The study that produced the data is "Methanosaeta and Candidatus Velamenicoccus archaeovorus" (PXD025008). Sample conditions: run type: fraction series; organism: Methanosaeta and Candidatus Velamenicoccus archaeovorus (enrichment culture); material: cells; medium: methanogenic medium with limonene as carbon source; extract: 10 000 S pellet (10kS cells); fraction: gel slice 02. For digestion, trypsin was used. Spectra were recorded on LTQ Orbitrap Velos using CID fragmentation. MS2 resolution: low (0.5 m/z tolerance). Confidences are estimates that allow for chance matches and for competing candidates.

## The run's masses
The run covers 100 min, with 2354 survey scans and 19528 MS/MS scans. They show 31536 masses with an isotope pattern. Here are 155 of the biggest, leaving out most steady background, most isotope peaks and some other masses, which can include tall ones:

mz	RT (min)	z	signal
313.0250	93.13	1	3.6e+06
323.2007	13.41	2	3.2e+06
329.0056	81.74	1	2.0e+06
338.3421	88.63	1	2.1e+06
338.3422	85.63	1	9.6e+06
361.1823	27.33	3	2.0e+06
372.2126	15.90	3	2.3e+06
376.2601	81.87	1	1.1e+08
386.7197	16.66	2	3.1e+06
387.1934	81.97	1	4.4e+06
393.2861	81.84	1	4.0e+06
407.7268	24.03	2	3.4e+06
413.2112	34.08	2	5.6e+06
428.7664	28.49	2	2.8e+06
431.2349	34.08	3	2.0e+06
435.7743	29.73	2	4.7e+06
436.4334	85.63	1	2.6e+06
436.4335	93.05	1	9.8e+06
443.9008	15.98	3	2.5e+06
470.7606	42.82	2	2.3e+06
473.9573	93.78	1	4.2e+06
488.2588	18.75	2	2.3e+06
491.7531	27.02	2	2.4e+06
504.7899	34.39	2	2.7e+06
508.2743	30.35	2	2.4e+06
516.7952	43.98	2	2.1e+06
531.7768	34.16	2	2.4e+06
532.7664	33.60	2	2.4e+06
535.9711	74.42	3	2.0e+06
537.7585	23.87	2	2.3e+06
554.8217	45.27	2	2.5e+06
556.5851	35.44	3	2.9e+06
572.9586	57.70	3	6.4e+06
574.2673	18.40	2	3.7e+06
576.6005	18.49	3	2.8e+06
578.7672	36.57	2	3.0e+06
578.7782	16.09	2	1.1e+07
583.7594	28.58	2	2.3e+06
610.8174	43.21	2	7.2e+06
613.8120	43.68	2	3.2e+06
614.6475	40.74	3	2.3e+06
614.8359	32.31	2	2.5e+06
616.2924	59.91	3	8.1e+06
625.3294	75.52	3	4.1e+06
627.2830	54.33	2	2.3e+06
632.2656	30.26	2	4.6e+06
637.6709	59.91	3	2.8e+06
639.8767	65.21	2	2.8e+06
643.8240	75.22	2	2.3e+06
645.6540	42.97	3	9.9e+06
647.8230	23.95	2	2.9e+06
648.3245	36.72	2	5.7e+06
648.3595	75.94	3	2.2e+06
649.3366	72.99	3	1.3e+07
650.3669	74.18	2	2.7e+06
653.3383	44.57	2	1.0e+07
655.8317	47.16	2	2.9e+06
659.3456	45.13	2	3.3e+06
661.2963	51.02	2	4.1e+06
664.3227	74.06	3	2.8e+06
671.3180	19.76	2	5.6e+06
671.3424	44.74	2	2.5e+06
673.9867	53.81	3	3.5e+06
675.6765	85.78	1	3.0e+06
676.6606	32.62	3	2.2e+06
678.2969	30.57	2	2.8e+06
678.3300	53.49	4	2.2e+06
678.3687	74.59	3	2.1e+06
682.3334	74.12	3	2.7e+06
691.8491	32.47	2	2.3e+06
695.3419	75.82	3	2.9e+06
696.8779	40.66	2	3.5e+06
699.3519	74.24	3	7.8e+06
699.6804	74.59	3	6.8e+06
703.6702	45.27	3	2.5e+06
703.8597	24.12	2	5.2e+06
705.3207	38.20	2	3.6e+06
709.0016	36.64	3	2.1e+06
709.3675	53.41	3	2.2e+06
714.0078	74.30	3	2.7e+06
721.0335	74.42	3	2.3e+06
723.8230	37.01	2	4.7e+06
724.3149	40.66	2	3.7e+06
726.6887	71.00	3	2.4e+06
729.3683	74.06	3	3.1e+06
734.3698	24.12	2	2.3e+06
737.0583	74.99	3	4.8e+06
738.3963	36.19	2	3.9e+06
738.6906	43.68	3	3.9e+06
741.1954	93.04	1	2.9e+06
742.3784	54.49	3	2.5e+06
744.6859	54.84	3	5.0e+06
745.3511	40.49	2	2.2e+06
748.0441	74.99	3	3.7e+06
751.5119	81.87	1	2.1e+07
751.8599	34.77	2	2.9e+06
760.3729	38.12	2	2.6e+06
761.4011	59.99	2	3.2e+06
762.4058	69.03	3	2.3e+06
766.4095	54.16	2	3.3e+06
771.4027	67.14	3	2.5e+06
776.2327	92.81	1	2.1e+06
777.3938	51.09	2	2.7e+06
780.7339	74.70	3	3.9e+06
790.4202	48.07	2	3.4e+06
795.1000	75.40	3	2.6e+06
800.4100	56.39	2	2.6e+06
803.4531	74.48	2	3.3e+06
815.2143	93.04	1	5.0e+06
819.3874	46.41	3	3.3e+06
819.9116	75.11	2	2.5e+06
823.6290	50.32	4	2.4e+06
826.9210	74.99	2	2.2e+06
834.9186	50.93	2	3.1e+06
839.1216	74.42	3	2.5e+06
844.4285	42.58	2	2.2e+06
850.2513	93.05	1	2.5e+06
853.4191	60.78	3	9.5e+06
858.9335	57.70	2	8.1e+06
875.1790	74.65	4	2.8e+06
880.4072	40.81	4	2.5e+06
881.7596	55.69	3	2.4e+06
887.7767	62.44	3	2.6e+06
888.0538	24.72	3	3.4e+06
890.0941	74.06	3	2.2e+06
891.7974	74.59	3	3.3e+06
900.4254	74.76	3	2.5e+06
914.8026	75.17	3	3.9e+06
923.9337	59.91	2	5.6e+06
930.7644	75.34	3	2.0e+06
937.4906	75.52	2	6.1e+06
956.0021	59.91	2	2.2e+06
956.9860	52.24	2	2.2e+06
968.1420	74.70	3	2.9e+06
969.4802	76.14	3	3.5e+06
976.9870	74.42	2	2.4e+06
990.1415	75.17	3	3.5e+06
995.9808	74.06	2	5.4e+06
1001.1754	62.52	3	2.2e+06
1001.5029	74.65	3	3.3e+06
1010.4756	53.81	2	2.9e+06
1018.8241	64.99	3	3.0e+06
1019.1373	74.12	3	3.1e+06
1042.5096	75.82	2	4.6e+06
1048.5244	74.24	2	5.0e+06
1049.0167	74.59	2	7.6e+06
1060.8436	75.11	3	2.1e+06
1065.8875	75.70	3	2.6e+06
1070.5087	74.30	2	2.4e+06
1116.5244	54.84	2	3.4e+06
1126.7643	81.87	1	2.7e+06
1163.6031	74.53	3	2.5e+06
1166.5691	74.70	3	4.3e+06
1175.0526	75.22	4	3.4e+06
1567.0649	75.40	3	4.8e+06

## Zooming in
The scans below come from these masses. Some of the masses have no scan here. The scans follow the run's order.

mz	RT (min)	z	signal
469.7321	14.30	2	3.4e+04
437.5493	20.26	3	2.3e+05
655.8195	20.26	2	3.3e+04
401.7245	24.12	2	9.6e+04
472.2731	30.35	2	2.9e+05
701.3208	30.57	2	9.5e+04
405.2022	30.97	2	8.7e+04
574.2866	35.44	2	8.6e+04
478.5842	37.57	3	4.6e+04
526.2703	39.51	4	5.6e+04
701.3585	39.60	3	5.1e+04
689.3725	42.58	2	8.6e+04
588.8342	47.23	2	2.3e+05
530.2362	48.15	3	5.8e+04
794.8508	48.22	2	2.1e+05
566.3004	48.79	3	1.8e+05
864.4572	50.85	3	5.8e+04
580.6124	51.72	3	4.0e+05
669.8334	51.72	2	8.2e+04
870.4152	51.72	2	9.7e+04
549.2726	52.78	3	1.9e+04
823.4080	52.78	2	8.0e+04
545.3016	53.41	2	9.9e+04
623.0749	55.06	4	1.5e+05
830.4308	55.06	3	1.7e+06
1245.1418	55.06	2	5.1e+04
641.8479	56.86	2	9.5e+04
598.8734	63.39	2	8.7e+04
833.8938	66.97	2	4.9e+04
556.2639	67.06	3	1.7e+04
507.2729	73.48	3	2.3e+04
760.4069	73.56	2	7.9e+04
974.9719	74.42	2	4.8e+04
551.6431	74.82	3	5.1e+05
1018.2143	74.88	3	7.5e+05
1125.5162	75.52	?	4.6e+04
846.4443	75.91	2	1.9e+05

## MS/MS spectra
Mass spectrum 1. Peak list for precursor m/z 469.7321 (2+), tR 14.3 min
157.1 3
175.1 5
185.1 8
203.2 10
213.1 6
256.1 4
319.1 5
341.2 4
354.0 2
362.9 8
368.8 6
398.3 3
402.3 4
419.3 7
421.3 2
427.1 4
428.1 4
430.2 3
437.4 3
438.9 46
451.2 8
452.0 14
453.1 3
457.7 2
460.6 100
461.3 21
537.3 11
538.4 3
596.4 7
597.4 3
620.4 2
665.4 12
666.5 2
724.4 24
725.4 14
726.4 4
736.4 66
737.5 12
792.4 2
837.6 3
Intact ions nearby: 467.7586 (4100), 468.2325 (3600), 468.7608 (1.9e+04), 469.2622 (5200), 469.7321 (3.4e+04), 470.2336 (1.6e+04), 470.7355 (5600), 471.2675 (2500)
Assignments:
* 319.1 = y3 +GDK
* 537.3 = y5 +AF
* 665.4 = y6 +Q
* 736.4 = y7 +A
* 368.8 = y7++
* 837.6 = y8 +T
* 419.3 = y8++
* 203.2 = b2 +TT
* 402.3 = b4 +AQ
* 620.4 = b6 +AF
* 792.4 = b8 +GD
* 185.1 = b2-H2O
* 175.1 = a2
* 460.6 = precursor-H2O++
* 538.4 = y5 iso1
* 666.5 = y6 iso1
* 737.5 = y7 iso1
Top hit: TTAQAFGDK (99%)

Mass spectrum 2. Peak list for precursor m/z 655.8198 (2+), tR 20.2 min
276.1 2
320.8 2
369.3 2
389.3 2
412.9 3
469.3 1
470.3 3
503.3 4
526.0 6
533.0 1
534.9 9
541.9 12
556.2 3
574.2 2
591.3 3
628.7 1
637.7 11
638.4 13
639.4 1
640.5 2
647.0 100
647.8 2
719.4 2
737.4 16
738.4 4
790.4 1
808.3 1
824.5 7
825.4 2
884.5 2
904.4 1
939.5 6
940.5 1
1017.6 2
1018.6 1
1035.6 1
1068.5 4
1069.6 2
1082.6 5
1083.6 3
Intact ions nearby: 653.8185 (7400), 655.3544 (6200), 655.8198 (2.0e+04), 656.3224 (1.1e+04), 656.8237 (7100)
Assignments:
* 276.1 = y2 +TR
* 389.3 = y3 +I
* 503.3 = y4 +N
* 640.5 = y5 +H
* 320.8 = y5++
* 737.4 = y6 +P
* 824.5 = y7 +S
* 412.9 = y7++
* 939.5 = y8 +D
* 1068.5 = y9 +E
* 534.9 = y9++
* 591.3 = y10++ +I
* 574.2 = b5
* 526.0 = y9-H2O++
* 469.3 = b4-H2O
* 556.2 = b5-H2O
* 790.4 = b7-H2O
* 904.4 = b8-H2O
* 647.0 = precursor-H2O++
* 738.4 = y6 iso1
* 825.4 = y7 iso1
* 940.5 = y8 iso1
* 1069.6 = y9 iso1
Top hit: EIEDSPHNITR (99%)

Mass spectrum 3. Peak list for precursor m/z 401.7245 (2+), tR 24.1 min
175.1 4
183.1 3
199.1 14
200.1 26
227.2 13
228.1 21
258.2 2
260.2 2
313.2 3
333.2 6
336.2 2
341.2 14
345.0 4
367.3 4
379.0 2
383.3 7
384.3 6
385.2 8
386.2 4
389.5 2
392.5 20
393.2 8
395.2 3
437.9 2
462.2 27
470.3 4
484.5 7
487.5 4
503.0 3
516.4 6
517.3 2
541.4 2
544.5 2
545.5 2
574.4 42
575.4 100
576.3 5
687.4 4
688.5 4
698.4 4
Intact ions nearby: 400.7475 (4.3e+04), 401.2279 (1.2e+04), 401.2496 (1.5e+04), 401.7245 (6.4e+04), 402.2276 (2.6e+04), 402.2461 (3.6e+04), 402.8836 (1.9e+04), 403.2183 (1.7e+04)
Assignments:
* 175.1 = y1 +R
* 333.2 = y3 +AS
* 462.2 = y4 +E
* 575.4 = y5 +L
* 688.5 = y6 +L
* 228.1 = b2 +NL
* 341.2 = b3 +L
* 470.3 = b4 +E
* 541.4 = b5 +A
* 200.1 = a2
* 313.2 = a3
* 392.5 = precursor-H2O++
* 576.3 = y5 iso1
Top hit: NLLEASR (99%)

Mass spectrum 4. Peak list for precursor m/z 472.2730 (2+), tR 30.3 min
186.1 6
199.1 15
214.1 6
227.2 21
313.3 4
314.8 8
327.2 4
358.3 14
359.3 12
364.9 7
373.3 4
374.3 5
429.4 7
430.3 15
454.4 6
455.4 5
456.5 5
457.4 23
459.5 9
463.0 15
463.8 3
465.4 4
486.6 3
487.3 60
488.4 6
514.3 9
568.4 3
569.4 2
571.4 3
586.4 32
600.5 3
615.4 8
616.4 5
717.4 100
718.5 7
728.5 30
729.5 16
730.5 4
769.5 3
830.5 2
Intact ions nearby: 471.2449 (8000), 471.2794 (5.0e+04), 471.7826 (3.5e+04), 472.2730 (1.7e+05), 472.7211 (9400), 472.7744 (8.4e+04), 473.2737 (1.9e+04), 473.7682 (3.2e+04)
Assignments:
* 373.3 = y3 +PTR
* 430.3 = y4 +G
* 487.3 = y5 +G
* 586.4 = y6 +V
* 717.4 = y7 +M
* 830.5 = y8 +I
* 227.2 = b2 +II
* 358.3 = b3 +M
* 457.4 = b4 +V
* 514.3 = b5 +G
* 571.4 = b6 +G
* 769.5 = b8 +PT
* 568.4 = y6-H2O
* 199.1 = a2
* 429.4 = a4
* 488.4 = y5 iso1
* 718.5 = y7 iso1
Top hit: IIMVGGPTR (99%)

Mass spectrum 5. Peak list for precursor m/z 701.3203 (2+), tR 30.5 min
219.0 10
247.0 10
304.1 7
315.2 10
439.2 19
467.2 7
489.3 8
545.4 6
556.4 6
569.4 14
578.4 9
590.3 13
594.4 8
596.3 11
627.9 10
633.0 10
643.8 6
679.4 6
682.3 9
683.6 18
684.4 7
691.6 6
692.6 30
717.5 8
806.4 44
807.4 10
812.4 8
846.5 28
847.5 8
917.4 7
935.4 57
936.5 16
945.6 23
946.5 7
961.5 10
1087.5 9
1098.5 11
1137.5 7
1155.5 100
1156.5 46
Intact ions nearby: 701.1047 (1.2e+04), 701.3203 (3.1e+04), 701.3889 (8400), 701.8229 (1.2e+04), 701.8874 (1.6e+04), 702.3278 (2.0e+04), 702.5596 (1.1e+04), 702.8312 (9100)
Assignments:
* 315.2 = y3 +PAK
* 489.3 = y4 +C(pam)
* 590.3 = y5 +T
* 806.4 = y7 +TD
* 935.4 = y8 +E
* 1098.5 = y9 +Y
* 1155.5 = y10 +G
* 627.9 = y11++ +V
* 247.0 = b2 +FV
* 304.1 = b3 +G
* 467.2 = b4 +Y
* 596.3 = b5 +E
* 812.4 = b7 +TD
* 1087.5 = b9 +TC(pam)
* 917.4 = y8-H2O
* 1137.5 = y10-H2O
* 569.4 = y10-H2O++
* 679.4 = b6-H2O
* 219.0 = a2
* 439.2 = a4
* 578.4 = b5-H2O or y10++
* 692.6 = precursor-H2O++
* 807.4 = y7 iso1
* 936.5 = y8 iso1
* 1156.5 = y10 iso1
Top hit: FVGYETDTC(pam)PAK (99%)

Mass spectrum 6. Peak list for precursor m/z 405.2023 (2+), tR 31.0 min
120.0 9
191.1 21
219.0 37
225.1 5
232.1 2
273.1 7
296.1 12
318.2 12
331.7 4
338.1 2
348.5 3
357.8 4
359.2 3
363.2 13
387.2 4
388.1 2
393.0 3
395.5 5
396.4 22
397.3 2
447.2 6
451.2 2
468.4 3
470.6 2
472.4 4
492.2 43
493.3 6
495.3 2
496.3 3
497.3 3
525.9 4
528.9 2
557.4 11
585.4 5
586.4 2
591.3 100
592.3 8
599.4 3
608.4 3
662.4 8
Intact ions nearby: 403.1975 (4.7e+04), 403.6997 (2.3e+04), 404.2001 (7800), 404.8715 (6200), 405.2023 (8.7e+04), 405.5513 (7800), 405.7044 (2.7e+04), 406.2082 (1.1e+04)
Assignments:
* 232.1 = y2 +GR
* 363.2 = y3 +M
* 492.2 = y4 +E
* 591.3 = y5 +V
* 296.1 = y5++
* 662.4 = y6 +A
* 331.7 = y6++
* 219.0 = b2 +FA
* 318.2 = b3 +V
* 447.2 = b4 +E
* 191.1 = a2
* 396.4 = precursor-H2O++
* 493.3 = y4 iso1
* 592.3 = y5 iso1
Top hit: FAVEMGR (99%)

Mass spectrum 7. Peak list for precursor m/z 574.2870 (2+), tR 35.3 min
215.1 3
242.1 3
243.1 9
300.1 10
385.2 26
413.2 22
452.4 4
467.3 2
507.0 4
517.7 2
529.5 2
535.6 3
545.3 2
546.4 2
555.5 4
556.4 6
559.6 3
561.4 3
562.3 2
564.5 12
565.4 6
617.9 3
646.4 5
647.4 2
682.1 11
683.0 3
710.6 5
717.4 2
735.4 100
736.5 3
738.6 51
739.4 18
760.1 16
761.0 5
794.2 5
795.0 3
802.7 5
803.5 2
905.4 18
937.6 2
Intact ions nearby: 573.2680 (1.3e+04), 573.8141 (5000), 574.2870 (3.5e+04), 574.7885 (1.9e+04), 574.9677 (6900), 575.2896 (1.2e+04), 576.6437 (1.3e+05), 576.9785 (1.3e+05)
Assignments: no ion series assigned
Top hit: none found

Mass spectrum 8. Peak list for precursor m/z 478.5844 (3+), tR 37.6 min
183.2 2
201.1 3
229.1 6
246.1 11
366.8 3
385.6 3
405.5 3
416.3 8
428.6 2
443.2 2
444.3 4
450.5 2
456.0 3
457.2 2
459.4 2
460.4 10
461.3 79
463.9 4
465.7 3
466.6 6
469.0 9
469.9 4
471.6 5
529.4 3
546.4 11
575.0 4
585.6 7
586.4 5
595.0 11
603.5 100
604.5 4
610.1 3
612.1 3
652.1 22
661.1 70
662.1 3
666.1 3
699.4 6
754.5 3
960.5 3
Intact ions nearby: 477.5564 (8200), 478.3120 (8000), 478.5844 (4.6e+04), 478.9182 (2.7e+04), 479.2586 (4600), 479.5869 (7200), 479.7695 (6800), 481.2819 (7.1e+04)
Assignments:
* 246.1 = y2 +AR
* 366.8 = y6++
* 416.3 = y7++ +V
* 546.4 = y9++ +FL
* 575.0 = y10++ +G
* 661.1 = y12++ +DG
* 595.0 = b11++
* 652.1 = y12-H2O++
* 603.5 = y11++ or b6
Top hit: IDGGFLVQDKDAR (99%)

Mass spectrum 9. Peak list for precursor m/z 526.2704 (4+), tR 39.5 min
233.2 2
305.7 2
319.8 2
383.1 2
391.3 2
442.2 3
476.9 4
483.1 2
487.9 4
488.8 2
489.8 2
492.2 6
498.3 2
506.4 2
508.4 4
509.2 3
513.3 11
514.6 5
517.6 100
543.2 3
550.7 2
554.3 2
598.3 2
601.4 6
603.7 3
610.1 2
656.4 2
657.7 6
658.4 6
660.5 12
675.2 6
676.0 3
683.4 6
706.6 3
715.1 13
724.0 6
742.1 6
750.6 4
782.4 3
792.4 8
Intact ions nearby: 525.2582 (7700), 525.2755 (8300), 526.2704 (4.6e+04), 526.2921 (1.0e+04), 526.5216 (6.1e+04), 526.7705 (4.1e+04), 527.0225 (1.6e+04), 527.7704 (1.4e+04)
Assignments:
* 492.2 = y4
* 724.0 = y12++
* 543.2 = b5
* 656.4 = b6 +I
* 660.5 = b12++
* 715.1 = y12-H2O++
Top hit: ERGVTINIAHVEYQTDTR (99%)

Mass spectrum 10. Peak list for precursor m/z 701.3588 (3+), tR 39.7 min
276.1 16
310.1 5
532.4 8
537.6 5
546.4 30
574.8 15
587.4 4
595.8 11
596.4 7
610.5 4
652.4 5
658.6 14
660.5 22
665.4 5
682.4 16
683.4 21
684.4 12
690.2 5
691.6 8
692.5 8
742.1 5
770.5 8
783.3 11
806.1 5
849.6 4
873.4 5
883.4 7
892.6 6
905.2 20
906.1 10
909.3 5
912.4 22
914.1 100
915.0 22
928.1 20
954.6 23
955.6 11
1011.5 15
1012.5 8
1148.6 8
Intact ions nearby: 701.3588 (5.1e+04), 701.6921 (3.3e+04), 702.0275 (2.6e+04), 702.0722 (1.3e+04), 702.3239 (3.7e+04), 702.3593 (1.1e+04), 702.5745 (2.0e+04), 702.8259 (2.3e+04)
Assignments:
* 276.1 = y2 +TR
* 783.3 = y6
* 912.4 = y7 +E
* 1011.5 = y8 +V
* 1148.6 = y9 +H
* 574.8 = y9++
* 610.5 = y10++ +A
* 770.5 = b7
* 883.4 = b8 +I
* 954.6 = b9 +A
* 546.4 = b10++ +H
* 595.8 = b11++ +V
* 660.5 = b12++ +E
* 742.1 = b13++ +Y
* 806.1 = b14++ +Q
* 914.1 = b16++ +TD
* 905.2 = b16-H2O++
* 658.6 = y17+++ or y11-NH3++
* 955.6 = b9 iso1
* 1012.5 = y8 iso1
Top hit: ERGVTINIAHVEYQTDTR (99%)

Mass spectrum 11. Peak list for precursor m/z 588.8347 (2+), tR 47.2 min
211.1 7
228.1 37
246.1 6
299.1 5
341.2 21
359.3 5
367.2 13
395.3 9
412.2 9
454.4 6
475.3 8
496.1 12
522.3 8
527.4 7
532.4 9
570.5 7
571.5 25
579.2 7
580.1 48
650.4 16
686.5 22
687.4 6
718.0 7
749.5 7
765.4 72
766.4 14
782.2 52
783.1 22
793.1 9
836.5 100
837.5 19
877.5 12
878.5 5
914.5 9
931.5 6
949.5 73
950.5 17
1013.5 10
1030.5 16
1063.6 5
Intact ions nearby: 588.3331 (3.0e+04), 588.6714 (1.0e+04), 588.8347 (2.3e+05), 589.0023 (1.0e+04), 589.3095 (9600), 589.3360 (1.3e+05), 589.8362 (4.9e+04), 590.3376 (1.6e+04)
Assignments:
* 246.1 = y2 +VK
* 359.3 = y3 +L
* 522.3 = y4 +Y
* 650.4 = y5 +Q
* 765.4 = y6 +D
* 836.5 = y7 +A
* 949.5 = y8 +L
* 475.3 = y8++
* 1063.6 = y9 +N
* 532.4 = y9++
* 228.1 = b2 +LN
* 341.2 = b3 +L
* 412.2 = b4 +A
* 527.4 = b5 +D
* 1030.5 = b9
* 211.1 = b2-NH3
* 395.3 = b4-NH3
* 914.5 = b8-NH3
* 1013.5 = b9-NH3
* 580.1 = precursor-H2O++
* 766.4 = y6 iso1
* 837.5 = y7 iso1
* 950.5 = y8 iso1
Top hit: LNLADQYLVK (99%)

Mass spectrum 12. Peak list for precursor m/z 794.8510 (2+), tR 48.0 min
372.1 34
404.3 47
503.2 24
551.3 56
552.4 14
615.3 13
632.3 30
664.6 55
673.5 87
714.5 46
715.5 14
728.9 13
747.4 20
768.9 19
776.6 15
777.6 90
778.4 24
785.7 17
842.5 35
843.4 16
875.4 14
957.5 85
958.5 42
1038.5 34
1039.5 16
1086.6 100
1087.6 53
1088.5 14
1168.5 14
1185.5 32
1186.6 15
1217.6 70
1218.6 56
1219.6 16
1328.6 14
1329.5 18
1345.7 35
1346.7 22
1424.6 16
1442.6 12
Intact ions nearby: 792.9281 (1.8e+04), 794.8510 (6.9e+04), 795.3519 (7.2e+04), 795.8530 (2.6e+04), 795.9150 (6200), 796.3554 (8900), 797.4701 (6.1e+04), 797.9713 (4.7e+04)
Assignments:
* 404.3 = y4
* 551.3 = y5 +F
* 714.5 = y6 +Y
* 842.5 = y7 +Q
* 957.5 = y8 +D
* 1086.6 = y9 +E
* 1217.6 = y10 +M
* 1345.7 = y11 +Q
* 673.5 = y11++
* 372.1 = b3 +DQQ
* 503.2 = b4 +M
* 632.3 = b5 +E
* 747.4 = b6 +D
* 875.4 = b7 +Q
* 1038.5 = b8 +Y
* 1185.5 = b9 +F
* 1329.5 = b11 +GS
* 1442.6 = b12 +I
* 1328.6 = y11-NH3
* 615.3 = b5-NH3
* 1168.5 = b9-NH3
* 1424.6 = b12-H2O
* 785.7 = precursor-H2O++
* 552.4 = y5 iso1
* 715.5 = y6 iso1
* 843.4 = y7 iso1
* 958.5 = y8 iso1
* 1039.5 = b8 iso1
* 1087.6 = y9 iso1
* 1186.6 = b9 iso1
* 1218.6 = y10 iso1
* 1346.7 = y11 iso1
Top hit: DQQMEDQYFGSIK (99%)

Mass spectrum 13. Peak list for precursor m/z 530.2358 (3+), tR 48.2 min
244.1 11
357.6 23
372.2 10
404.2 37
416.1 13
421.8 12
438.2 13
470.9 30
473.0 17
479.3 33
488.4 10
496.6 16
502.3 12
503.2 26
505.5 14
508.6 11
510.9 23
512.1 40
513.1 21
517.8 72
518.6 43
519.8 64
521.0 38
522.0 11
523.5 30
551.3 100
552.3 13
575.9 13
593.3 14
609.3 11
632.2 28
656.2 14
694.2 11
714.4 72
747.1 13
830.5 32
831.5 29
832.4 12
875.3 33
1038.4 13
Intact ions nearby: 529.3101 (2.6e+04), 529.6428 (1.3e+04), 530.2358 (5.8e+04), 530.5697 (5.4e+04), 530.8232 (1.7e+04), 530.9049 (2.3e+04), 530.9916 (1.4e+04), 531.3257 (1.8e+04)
The same neutral mass as scan 12, in a different charge state and at about the same time. Recurring here: that scan's b4, b5, b6, b7, b8, y4, y5 and y6.
Assignments:
* 404.2 = y4
* 551.3 = y5 +F
* 714.4 = y6 +Y
* 357.6 = y6++
* 421.8 = y7++ +Q
* 479.3 = y8++ +D
* 609.3 = y10++ +ME
* 244.1 = b2 +DQ
* 372.2 = b3 +Q
* 503.2 = b4 +M
* 632.2 = b5 +E
* 747.1 = b6 +D
* 875.3 = b7 +Q
* 438.2 = b7++
* 1038.4 = b8 +Y
* 519.8 = b8++
* 593.3 = b9++ +F
* 510.9 = b8-H2O++
* 656.2 = b11-H2O++
* 552.3 = y5 iso1
Top hit: DQQMEDQYFGSIK (99%)

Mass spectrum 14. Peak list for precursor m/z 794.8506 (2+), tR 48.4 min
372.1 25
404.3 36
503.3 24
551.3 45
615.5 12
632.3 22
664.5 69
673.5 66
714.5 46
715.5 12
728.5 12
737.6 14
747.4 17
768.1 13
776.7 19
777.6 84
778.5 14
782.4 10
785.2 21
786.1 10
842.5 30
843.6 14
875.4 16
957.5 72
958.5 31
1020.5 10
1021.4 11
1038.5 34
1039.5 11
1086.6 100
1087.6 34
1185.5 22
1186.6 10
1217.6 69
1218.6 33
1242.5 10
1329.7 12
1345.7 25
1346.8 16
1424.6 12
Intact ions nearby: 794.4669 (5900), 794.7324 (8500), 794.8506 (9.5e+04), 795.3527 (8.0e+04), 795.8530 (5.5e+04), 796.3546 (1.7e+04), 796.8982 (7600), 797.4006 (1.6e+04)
The same precursor as scan 12 and at about the same time. Shared peaks include scan 12's y5, y6, y7, y8, y9, y10, y11 and y11++.
Assignments:
* 404.3 = y4
* 551.3 = y5 +F
* 714.5 = y6 +Y
* 842.5 = y7 +Q
* 957.5 = y8 +D
* 1086.6 = y9 +E
* 1217.6 = y10 +M
* 1345.7 = y11 +Q
* 673.5 = y11++
* 737.6 = y12++ +Q
* 372.1 = b3 +DQQ
* 503.3 = b4 +M
* 632.3 = b5 +E
* 747.4 = b6 +D
* 875.4 = b7 +Q
* 1038.5 = b8 +Y
* 1185.5 = b9 +F
* 1242.5 = b10 +G
* 1329.7 = b11 +S
* 728.5 = y12-H2O++
* 1020.5 = b8-H2O
* 1021.4 = b8-NH3
* 1424.6 = b12-H2O
* 715.5 = y6 iso1
* 843.6 = y7 iso1
* 958.5 = y8 iso1
* 1039.5 = b8 iso1
* 1087.6 = y9 iso1
* 1186.6 = b9 iso1
* 1218.6 = y10 iso1
* 1346.8 = y11 iso1
Top hit: DQQMEDQYFGSIK (99%)

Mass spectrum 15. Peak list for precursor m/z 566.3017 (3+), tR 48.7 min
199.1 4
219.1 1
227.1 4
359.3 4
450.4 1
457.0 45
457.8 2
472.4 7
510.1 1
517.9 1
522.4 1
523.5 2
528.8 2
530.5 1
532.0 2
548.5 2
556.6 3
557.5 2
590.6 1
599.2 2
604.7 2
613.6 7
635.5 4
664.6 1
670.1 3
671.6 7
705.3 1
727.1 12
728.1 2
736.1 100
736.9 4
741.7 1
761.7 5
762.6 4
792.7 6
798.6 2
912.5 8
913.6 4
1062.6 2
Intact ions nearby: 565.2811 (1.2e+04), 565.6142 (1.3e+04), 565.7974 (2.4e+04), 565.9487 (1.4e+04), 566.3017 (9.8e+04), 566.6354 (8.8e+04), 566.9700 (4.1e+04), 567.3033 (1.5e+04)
Assignments:
* 359.3 = y3 +ALR
* 472.4 = y4 +L
* 635.5 = y5 +Y
* 457.0 = y7++ +DY
* 671.6 = y11++
* 736.1 = y12++ +E
* 792.7 = y13++ +I
* 227.1 = b2 +LI
* 670.1 = b11++
* 727.1 = y12-H2O++
Top hit: LIEDNKADYYLALR (99%)

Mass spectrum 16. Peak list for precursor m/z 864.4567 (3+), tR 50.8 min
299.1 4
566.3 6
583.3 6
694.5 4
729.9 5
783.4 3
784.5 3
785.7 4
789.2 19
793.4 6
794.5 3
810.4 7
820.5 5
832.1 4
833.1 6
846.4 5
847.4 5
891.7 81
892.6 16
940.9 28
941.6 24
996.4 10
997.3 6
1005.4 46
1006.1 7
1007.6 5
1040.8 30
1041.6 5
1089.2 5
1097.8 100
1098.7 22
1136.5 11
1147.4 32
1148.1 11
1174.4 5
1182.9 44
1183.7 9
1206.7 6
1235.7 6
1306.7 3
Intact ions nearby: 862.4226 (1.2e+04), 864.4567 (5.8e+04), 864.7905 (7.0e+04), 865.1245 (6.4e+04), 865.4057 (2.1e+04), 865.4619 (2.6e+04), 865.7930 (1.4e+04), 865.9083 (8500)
Assignments:
* 784.5 = y6
* 785.7 = y14++
* 891.7 = y16++ +PD
* 940.9 = y17++ +V
* 1005.4 = y18++ +Q
* 1040.8 = y19++ +A
* 1097.8 = y20++ +N
* 1147.4 = y21++ +V
* 1182.9 = y22++ +A
* 789.2 = y22+++
* 299.1 = b3 +NIA
* 583.3 = b6 +VNA
* 810.4 = b8 +QV
* 566.3 = b6-NH3
* 793.4 = b8-NH3
* 1206.7 = b12-H2O
* 996.4 = y18-H2O++ or y18-NH3++
* 794.5 = b8-NH3 iso1
Top hit: NIAVNAQVPDTTALVNADEPNLRR (90%)

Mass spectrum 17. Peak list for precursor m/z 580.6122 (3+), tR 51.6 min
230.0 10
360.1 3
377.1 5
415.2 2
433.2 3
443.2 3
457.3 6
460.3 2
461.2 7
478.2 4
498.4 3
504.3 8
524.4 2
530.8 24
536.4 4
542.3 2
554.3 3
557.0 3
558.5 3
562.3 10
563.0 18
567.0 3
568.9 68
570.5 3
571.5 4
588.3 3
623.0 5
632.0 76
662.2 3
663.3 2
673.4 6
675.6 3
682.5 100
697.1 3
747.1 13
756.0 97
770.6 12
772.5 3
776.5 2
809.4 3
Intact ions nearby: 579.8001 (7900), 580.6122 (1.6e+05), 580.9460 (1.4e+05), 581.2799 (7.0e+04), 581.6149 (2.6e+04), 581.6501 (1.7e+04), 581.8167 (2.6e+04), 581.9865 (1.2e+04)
Assignments:
* 562.3 = y6
* 776.5 = y8 +TI
* 457.3 = y9++ +H
* 530.8 = y10++ +F
* 588.3 = y11++ +D
* 632.0 = y12++ +S
* 682.5 = y13++ +T
* 756.0 = y14++ +F
* 504.3 = y14+++
* 230.0 = b2 +DN
* 377.1 = b3 +F
* 478.2 = b4 +T
* 747.1 = y14-H2O++
* 360.1 = b3-NH3
* 461.2 = b4-NH3
* 662.2 = b6-H2O
* 809.4 = b7-H2O
Top hit: DNFTSDFHTIATGVSK (99%)

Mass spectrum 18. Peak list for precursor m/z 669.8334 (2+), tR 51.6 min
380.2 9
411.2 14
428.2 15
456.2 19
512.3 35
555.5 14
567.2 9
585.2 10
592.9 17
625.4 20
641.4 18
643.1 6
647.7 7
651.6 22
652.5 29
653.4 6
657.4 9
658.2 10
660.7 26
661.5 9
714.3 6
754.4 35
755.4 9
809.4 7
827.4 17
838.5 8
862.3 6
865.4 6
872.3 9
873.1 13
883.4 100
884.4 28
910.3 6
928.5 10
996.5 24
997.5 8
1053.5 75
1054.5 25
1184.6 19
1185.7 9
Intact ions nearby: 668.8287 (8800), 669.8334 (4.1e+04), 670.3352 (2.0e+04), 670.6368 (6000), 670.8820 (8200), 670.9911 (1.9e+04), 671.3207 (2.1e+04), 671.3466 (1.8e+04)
Assignments:
* 411.2 = y3 +TYK
* 512.3 = y4 +T
* 625.4 = y5 +L
* 754.4 = y6 +E
* 883.4 = y7 +E
* 996.5 = y8 +L
* 1053.5 = y9 +G
* 1184.6 = y10 +M
* 592.9 = y10++
* 641.4 = y11++ +P
* 456.2 = b5
* 585.2 = b6 +E
* 714.3 = b7 +E
* 827.4 = b8 +L
* 928.5 = b9 +T
* 865.4 = y7-H2O
* 567.2 = b6-H2O
* 809.4 = b8-H2O
* 910.3 = b9-H2O
* 428.2 = a5
* 660.7 = precursor-H2O++
* 755.4 = y6 iso1
* 884.4 = y7 iso1
* 997.5 = y8 iso1
* 1054.5 = y9 iso1
* 1185.7 = y10 iso1
Top hit: GPMGLEELTTYK (99%)

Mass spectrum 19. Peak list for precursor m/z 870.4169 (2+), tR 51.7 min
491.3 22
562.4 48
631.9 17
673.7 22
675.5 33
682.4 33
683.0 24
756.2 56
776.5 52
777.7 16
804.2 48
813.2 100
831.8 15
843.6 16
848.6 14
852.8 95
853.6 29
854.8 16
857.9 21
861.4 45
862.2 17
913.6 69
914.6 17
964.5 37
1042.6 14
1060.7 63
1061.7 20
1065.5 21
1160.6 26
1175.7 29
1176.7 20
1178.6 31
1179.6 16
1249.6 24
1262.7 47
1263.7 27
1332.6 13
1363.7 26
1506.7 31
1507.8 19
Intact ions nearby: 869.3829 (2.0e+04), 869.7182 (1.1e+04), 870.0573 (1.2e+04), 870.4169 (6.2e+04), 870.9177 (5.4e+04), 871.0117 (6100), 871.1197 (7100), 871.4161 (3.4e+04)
The same neutral mass as scan 17, at another charge and at about the same time. Recurring here: scan 17's y6, y8, y12++, y13++ and y14++.
Assignments:
* 491.3 = y5
* 562.4 = y6 +A
* 675.5 = y7 +I
* 776.5 = y8 +T
* 913.6 = y9 +H
* 1060.7 = y10 +F
* 1175.7 = y11 +D
* 1262.7 = y12 +S
* 631.9 = y12++
* 1363.7 = y13 +T
* 682.4 = y13++
* 756.2 = y14++ +F
* 813.2 = y15++ +N
* 964.5 = b8
* 1065.5 = b9 +T
* 1178.6 = b10 +I
* 1249.6 = b11 +A
* 1506.7 = b14 +TGV
* 1042.6 = y10-H2O
* 1160.6 = b10-H2O
* 1332.6 = b12-H2O
* 861.4 = precursor-H2O++
* 777.7 = y8 iso1
* 914.6 = y9 iso1
* 1061.7 = y10 iso1
* 1176.7 = y11 iso1
* 1179.6 = b10 iso1
* 1263.7 = y12 iso1
* 1507.8 = b14 iso1
Top hit: DNFTSDFHTIATGVSK (99%)

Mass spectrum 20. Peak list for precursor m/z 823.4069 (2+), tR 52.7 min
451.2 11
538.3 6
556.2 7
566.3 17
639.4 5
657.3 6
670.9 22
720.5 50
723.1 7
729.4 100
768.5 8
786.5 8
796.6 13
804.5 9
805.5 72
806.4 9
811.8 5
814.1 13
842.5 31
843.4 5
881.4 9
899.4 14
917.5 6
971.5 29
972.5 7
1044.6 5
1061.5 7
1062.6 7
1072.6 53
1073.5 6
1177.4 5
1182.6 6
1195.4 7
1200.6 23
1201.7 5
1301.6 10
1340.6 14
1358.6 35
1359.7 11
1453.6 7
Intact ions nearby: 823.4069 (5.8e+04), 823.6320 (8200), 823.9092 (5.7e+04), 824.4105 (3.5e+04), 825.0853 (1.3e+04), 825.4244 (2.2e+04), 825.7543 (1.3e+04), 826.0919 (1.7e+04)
Assignments:
* 451.2 = y3 +YLR
* 566.3 = y4 +D
* 729.4 = y5 +Y
* 842.5 = y6 +I
* 971.5 = y7 +E
* 1072.6 = y8 +T
* 1200.6 = y9 +Q
* 1301.6 = y10 +T
* 1358.6 = y11 +G
* 804.5 = b8
* 917.5 = b9 +I
* 1195.4 = b11 +YD
* 1182.6 = y9-H2O
* 670.9 = y11-H2O++
* 720.5 = y12-H2O++
* 556.2 = b6-H2O
* 657.3 = b7-H2O
* 786.5 = b8-H2O
* 899.4 = b9-H2O
* 1062.6 = b10-H2O
* 1177.4 = b11-H2O
* 1453.6 = b13-H2O
* 1340.6 = b12-H2O or y11-H2O
* 843.4 = y6 iso1
* 972.5 = y7 iso1
* 1073.5 = y8 iso1
* 1201.7 = y9 iso1
* 1359.7 = y11 iso1
Top hit: STVGTQTEIYDYLR (99%)

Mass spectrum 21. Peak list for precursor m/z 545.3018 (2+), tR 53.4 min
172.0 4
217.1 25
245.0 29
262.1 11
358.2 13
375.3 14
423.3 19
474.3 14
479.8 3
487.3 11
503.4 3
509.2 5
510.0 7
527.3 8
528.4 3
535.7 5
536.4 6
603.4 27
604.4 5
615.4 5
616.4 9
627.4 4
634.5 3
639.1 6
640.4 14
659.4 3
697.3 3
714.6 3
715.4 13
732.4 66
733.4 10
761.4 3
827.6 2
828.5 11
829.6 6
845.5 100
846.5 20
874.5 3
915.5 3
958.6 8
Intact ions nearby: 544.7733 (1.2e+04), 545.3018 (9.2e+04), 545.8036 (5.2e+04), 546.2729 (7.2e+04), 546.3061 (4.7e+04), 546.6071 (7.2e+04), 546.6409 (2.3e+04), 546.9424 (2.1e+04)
Assignments:
* 262.1 = y2 +SR
* 375.3 = y3 +I
* 474.3 = y4 +V
* 603.4 = y5 +E
* 732.4 = y6 +E
* 845.5 = y7 +I
* 423.3 = y7++
* 958.6 = y8 +L
* 479.8 = y8++
* 245.0 = b2 +ML
* 358.2 = b3 +I
* 487.3 = b4 +E
* 616.4 = b5 +E
* 715.4 = b6 +V
* 828.5 = b7 +I
* 915.5 = b8 +S
* 827.6 = y7-H2O
* 697.3 = b6-H2O
* 217.1 = a2
* 536.4 = precursor-H2O++
* 604.4 = y5 iso1
* 733.4 = y6 iso1
* 829.6 = b7 iso1
* 846.5 = y7 iso1
Top hit: MLIEEVISR (99%)

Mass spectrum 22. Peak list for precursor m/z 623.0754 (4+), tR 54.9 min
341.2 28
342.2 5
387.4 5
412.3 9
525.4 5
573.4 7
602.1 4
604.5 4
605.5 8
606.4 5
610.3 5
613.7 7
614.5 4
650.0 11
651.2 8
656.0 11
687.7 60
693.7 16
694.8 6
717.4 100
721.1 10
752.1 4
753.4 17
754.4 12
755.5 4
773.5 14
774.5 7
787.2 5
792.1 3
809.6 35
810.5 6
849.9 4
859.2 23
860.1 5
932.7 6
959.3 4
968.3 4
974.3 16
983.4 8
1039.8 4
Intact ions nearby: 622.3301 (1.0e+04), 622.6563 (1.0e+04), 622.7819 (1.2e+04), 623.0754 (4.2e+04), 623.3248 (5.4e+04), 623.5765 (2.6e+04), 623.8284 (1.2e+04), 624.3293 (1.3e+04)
Assignments:
* 341.2 = y3 +PPK
* 412.3 = y4 +A
* 525.4 = y5 +I
* 773.5 = y7 +FT
* 387.4 = y7++
* 721.1 = y20+++
* 752.1 = b14++
* 809.6 = b15++ +D
* 859.2 = b16++ +V
* 932.7 = b17++ +F
* 983.4 = b18++ +T
* 1039.8 = b19++ +I
* 774.5 = y7 iso1
Top hit: ITDISRPTTTDVSDDVFTIAPPK (90%)

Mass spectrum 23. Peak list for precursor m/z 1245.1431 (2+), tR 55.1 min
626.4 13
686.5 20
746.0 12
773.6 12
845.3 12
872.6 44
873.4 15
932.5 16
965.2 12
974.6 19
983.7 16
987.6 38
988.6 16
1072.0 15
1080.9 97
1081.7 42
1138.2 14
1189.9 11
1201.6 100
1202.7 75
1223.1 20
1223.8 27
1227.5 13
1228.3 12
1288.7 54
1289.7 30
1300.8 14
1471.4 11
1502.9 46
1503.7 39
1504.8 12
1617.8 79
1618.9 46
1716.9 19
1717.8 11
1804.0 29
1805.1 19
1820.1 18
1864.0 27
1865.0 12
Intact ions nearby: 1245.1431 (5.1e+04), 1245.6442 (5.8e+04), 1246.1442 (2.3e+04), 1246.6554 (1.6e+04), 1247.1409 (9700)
Assignments:
* 626.4 = y6
* 773.6 = y7 +F
* 872.6 = y8 +V
* 987.6 = y9 +D
* 1288.7 = y12 +VSD
* 1504.8 = y14 +TD
* 1804.0 = y17 +PTT
* 1080.9 = y20++ +ISR
* 1138.2 = y21++ +D
* 686.5 = b6
* 1201.6 = b11
* 1300.8 = b12 +V
* 1502.9 = b14 +SD
* 1617.8 = b15 +D
* 1716.9 = b16 +V
* 1864.0 = b17 +F
* 873.4 = y8 iso1
* 988.6 = y9 iso1
* 1202.7 = b11 iso1
* 1289.7 = y12 iso1
* 1503.7 = b14 iso1
* 1618.9 = b15 iso1
* 1717.8 = b16 iso1
* 1805.1 = y17 iso1
* 1865.0 = b17 iso1
Top hit: ITDISRPTTTDVSDDVFTIAPPK (90%)

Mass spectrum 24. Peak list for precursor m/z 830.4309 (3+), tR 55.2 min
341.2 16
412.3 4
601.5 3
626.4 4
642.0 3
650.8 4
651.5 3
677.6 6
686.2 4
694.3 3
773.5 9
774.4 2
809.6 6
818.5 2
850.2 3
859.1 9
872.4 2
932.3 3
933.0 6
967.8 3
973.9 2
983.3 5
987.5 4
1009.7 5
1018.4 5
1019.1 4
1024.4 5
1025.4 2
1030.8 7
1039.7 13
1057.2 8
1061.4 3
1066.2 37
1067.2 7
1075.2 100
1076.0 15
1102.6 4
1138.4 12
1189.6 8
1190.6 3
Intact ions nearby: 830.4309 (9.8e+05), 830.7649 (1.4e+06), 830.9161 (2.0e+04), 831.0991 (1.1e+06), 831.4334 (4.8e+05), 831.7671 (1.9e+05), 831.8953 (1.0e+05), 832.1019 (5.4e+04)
The same neutral mass as scan 23, at another charge and at about the same time. Shared peaks include scan 23's y6, y7, y8, y9 and y21++.
Assignments:
* 341.2 = y3 +PPK
* 412.3 = y4 +A
* 626.4 = y6 +TI
* 773.5 = y7 +F
* 872.4 = y8 +V
* 987.5 = y9 +D
* 1102.6 = y10 +D
* 1189.6 = y11 +S
* 1138.4 = y21++
* 601.5 = b11++
* 650.8 = b12++ +V
* 809.6 = b15++ +SDD
* 859.1 = b16++ +V
* 1039.7 = b19++ +FTI
* 1075.2 = b20++ +A
* 1066.2 = b20-H2O++
* 774.4 = y7 iso1
* 1190.6 = y11 iso1
Top hit: ITDISRPTTTDVSDDVFTIAPPK (99%)

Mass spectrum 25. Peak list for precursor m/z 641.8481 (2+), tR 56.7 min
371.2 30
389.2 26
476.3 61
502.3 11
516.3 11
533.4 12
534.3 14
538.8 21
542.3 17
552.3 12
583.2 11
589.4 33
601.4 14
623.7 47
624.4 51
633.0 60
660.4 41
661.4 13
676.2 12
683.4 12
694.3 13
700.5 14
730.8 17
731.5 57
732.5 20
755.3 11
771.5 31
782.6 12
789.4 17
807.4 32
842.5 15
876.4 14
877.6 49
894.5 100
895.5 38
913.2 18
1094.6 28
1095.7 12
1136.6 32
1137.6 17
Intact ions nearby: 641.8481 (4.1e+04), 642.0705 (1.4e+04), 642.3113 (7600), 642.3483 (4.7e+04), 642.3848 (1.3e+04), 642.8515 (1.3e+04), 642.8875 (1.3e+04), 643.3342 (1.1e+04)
Assignments:
* 476.3 = y4
* 589.4 = y5 +L
* 660.4 = y6 +A
* 731.5 = y7 +A
* 894.5 = y8 +Y
* 1094.6 = y10 +SL
* 552.3 = b5
* 694.3 = b7 +AA
* 807.4 = b8 +L
* 1136.6 = b11 +SEI
* 371.2 = b4-H2O
* 534.3 = b5-H2O
* 789.4 = b8-H2O
* 876.4 = b9-H2O
* 389.2 = y3 or b4
* 633.0 = precursor-H2O++
* 661.4 = y6 iso1
* 732.5 = y7 iso1
* 895.5 = y8 iso1
* 1095.7 = y10 iso1
* 1137.6 = b11 iso1
Top hit: STSLYAALSEIK (99%)

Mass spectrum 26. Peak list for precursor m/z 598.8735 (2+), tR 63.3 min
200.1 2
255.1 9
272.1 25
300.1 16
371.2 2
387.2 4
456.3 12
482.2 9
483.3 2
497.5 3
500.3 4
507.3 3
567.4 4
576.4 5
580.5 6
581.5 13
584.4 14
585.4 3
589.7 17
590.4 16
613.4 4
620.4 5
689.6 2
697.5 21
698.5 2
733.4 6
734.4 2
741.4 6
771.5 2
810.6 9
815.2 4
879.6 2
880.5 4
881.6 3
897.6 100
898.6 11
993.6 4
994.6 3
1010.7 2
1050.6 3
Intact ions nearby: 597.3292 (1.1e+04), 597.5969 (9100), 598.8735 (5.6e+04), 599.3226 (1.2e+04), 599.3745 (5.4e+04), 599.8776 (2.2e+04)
Assignments:
* 456.3 = y4
* 584.4 = y5 +Q
* 697.5 = y6 +I
* 810.6 = y7 +L
* 897.6 = y8 +S
* 1010.7 = y9 +I
* 300.1 = b2 +WI
* 387.2 = b3 +S
* 500.3 = b4 +L
* 613.4 = b5 +I
* 741.4 = b6 +Q
* 1050.6 = b9 +PVL
* 567.4 = y5-NH3
* 879.6 = y8-H2O
* 880.5 = y8-NH3
* 993.6 = y9-NH3
* 482.2 = b4-H2O
* 272.1 = a2
* 589.7 = precursor-H2O++
* 698.5 = y6 iso1
* 881.6 = y8-NH3 iso1
* 898.6 = y8 iso1
* 994.6 = y9-NH3 iso1
Top hit: WISLIQPVLK (99%)

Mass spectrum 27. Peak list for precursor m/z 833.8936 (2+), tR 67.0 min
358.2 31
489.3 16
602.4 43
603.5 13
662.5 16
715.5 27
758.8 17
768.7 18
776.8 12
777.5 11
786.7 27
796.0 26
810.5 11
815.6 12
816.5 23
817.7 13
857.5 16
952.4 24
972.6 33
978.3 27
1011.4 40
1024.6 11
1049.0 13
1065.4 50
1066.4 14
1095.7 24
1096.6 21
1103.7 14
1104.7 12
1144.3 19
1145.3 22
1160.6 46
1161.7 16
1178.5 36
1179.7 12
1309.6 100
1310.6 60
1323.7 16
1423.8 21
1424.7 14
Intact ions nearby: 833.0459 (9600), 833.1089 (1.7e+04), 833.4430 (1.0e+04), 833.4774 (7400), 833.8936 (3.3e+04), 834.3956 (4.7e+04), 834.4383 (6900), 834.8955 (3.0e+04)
Assignments:
* 358.2 = y3 +NPK
* 602.4 = y5 +LM
* 715.5 = y6 +I
* 857.5 = y8 +AA
* 972.6 = y9 +D
* 1103.7 = y10 +M
* 1160.6 = y11 +G
* 1323.7 = y12 +Y
* 662.5 = y12++
* 810.5 = b7
* 952.4 = b9 +AA
* 1065.4 = b10 +I
* 1178.5 = b11 +L
* 1309.6 = b12 +M
* 489.3 = y4 or b4-H2O
* 603.5 = y5 iso1
* 1066.4 = b10 iso1
* 1161.7 = y11 iso1
* 1179.7 = b11 iso1
* 1310.6 = b12 iso1
Top hit: DDIYGMDAAILMNPK (99%)

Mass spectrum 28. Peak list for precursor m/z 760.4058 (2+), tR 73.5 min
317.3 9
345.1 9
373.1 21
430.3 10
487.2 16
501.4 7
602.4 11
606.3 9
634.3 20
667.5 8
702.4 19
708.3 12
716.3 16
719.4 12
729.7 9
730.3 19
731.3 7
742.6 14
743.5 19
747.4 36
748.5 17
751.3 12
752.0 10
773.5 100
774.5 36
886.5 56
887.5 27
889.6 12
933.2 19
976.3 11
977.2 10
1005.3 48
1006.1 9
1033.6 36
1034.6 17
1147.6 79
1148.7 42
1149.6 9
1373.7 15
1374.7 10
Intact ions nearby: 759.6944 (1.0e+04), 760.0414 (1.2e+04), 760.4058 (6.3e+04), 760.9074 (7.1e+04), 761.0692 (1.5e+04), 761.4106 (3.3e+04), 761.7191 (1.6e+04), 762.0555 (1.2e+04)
Assignments:
* 317.3 = y3 +AVK
* 430.3 = y4 +L
* 501.4 = y5 +A
* 602.4 = y6 +T
* 716.3 = y7 +N
* 773.5 = y8 +G
* 886.5 = y9 +L
* 1033.6 = y10 +F
* 1147.6 = y11 +N
* 667.5 = y12++ +W
* 373.1 = b2 +WW
* 487.2 = b3 +N
* 634.3 = b4 +F
* 747.4 = b5 +L
* 1373.7 = b12
* 730.3 = b5-NH3
* 345.1 = a2
* 606.3 = a4
* 719.4 = a5
* 751.3 = precursor-H2O++
* 731.3 = b5-NH3 iso1
* 748.5 = b5 iso1
* 774.5 = y8 iso1
* 887.5 = y9 iso1
* 1034.6 = y10 iso1
* 1148.7 = y11 iso1
* 1374.7 = b12 iso1
Top hit: WWNFLGNTALAVK (99%)

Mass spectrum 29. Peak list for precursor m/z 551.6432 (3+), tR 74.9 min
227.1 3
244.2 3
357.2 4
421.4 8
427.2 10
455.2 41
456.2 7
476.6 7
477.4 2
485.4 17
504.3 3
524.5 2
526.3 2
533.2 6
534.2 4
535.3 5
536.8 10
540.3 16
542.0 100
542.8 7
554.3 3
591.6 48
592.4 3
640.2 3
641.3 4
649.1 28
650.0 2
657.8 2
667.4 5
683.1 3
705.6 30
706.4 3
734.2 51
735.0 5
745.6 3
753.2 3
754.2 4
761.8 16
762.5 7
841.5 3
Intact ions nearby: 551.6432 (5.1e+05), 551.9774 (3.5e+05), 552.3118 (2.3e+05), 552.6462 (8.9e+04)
Assignments:
* 504.3 = y4
* 641.3 = y5 +H
* 841.5 = y7 +SL
* 421.4 = y7++
* 485.4 = y8++ +Q
* 542.0 = y9++ +L
* 591.6 = y10++ +V
* 705.6 = y12++ +LD
* 734.2 = y13++ +G
* 244.2 = b2 +WG
* 427.2 = y11-H2O+++
* 649.1 = y11++ or b11++
Top hit: WGLDVLQSLHFPLK (99%)

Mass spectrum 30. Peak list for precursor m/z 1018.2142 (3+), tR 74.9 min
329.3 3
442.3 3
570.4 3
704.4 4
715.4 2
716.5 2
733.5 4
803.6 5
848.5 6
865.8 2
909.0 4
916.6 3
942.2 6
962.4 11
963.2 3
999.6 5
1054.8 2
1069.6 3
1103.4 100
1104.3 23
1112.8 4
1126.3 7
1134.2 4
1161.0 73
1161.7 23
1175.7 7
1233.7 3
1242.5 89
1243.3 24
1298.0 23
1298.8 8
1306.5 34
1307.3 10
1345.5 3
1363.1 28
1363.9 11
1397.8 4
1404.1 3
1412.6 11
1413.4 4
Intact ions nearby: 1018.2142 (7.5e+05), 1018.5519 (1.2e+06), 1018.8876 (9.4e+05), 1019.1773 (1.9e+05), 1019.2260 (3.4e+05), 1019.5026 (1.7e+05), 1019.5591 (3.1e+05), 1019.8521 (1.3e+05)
Assignments:
* 962.4 = y19++
* 1103.4 = y22++ +PAN
* 1161.0 = y23++ +D
* 1242.5 = y24++ +Y
* 1306.5 = y25++ +Q
* 1363.1 = y26++ +L
* 909.0 = y26+++
* 1412.6 = y27++ +V
* 942.2 = y27+++
* 329.3 = b3 +TQV
* 442.3 = b4 +L
* 570.4 = b5 +Q
* 733.5 = b6 +Y
* 848.5 = b7 +D
* 715.4 = b6-H2O
* 999.6 = b9-NH3
Top hit: TQVLQYDPANPLAAIDASLIIGADRADIK (90%)

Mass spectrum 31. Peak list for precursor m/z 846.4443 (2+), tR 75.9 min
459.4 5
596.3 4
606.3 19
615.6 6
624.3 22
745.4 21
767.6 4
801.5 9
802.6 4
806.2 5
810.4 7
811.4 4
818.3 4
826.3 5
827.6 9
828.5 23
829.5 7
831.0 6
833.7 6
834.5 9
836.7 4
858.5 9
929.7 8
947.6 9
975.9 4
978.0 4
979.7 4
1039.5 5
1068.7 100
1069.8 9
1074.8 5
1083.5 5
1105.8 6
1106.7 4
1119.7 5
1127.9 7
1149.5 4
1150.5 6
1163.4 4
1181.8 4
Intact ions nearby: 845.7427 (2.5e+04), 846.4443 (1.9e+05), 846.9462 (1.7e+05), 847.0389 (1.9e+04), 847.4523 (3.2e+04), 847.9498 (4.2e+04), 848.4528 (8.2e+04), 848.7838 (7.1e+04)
Assignments:
* 745.4 = y7
* 858.5 = y8 +L
* 1068.7 = y10 +PI
* 1181.8 = y11 +L
* 624.3 = b5
* 834.5 = b7 +PI
* 947.6 = b8 +L
* 606.3 = b5-H2O
* 929.7 = b8-H2O
* 596.3 = a5
* 1069.8 = y10 iso1
Top hit: TFDFLPILPDMLGGR (90%)

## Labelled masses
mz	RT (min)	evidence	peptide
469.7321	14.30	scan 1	TTAQAFGDK
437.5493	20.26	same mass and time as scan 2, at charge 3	EIEDSPHNITR
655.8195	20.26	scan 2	EIEDSPHNITR
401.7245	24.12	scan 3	NLLEASR
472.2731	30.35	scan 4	IIMVGGPTR
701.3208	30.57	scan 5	FVGYETDTC(pam)PAK
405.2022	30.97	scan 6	FAVEMGR
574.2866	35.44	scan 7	unlabelled
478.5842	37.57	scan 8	IDGGFLVQDKDAR
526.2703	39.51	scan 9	ERGVTINIAHVEYQTDTR
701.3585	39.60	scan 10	ERGVTINIAHVEYQTDTR
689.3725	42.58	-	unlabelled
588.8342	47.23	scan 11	LNLADQYLVK
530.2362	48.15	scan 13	DQQMEDQYFGSIK
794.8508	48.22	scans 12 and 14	DQQMEDQYFGSIK
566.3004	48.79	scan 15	LIEDNKADYYLALR
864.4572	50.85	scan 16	NIAVNAQVPDTTALVNADEPNLRR
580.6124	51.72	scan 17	DNFTSDFHTIATGVSK
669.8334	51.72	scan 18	GPMGLEELTTYK
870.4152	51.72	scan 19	DNFTSDFHTIATGVSK
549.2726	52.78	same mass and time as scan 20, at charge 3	STVGTQTEIYDYLR
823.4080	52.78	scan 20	STVGTQTEIYDYLR
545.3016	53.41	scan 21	MLIEEVISR
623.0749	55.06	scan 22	ITDISRPTTTDVSDDVFTIAPPK
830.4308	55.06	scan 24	ITDISRPTTTDVSDDVFTIAPPK
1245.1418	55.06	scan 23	ITDISRPTTTDVSDDVFTIAPPK
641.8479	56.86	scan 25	STSLYAALSEIK
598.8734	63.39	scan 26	WISLIQPVLK
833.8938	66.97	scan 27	DDIYGMDAAILMNPK
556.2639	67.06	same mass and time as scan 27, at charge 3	DDIYGMDAAILMNPK
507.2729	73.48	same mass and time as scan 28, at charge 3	WWNFLGNTALAVK
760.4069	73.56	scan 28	WWNFLGNTALAVK
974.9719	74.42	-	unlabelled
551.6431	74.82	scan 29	WGLDVLQSLHFPLK
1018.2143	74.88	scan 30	TQVLQYDPANPLAAIDASLIIGADRADIK
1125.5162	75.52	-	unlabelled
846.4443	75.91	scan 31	TFDFLPILPDMLGGR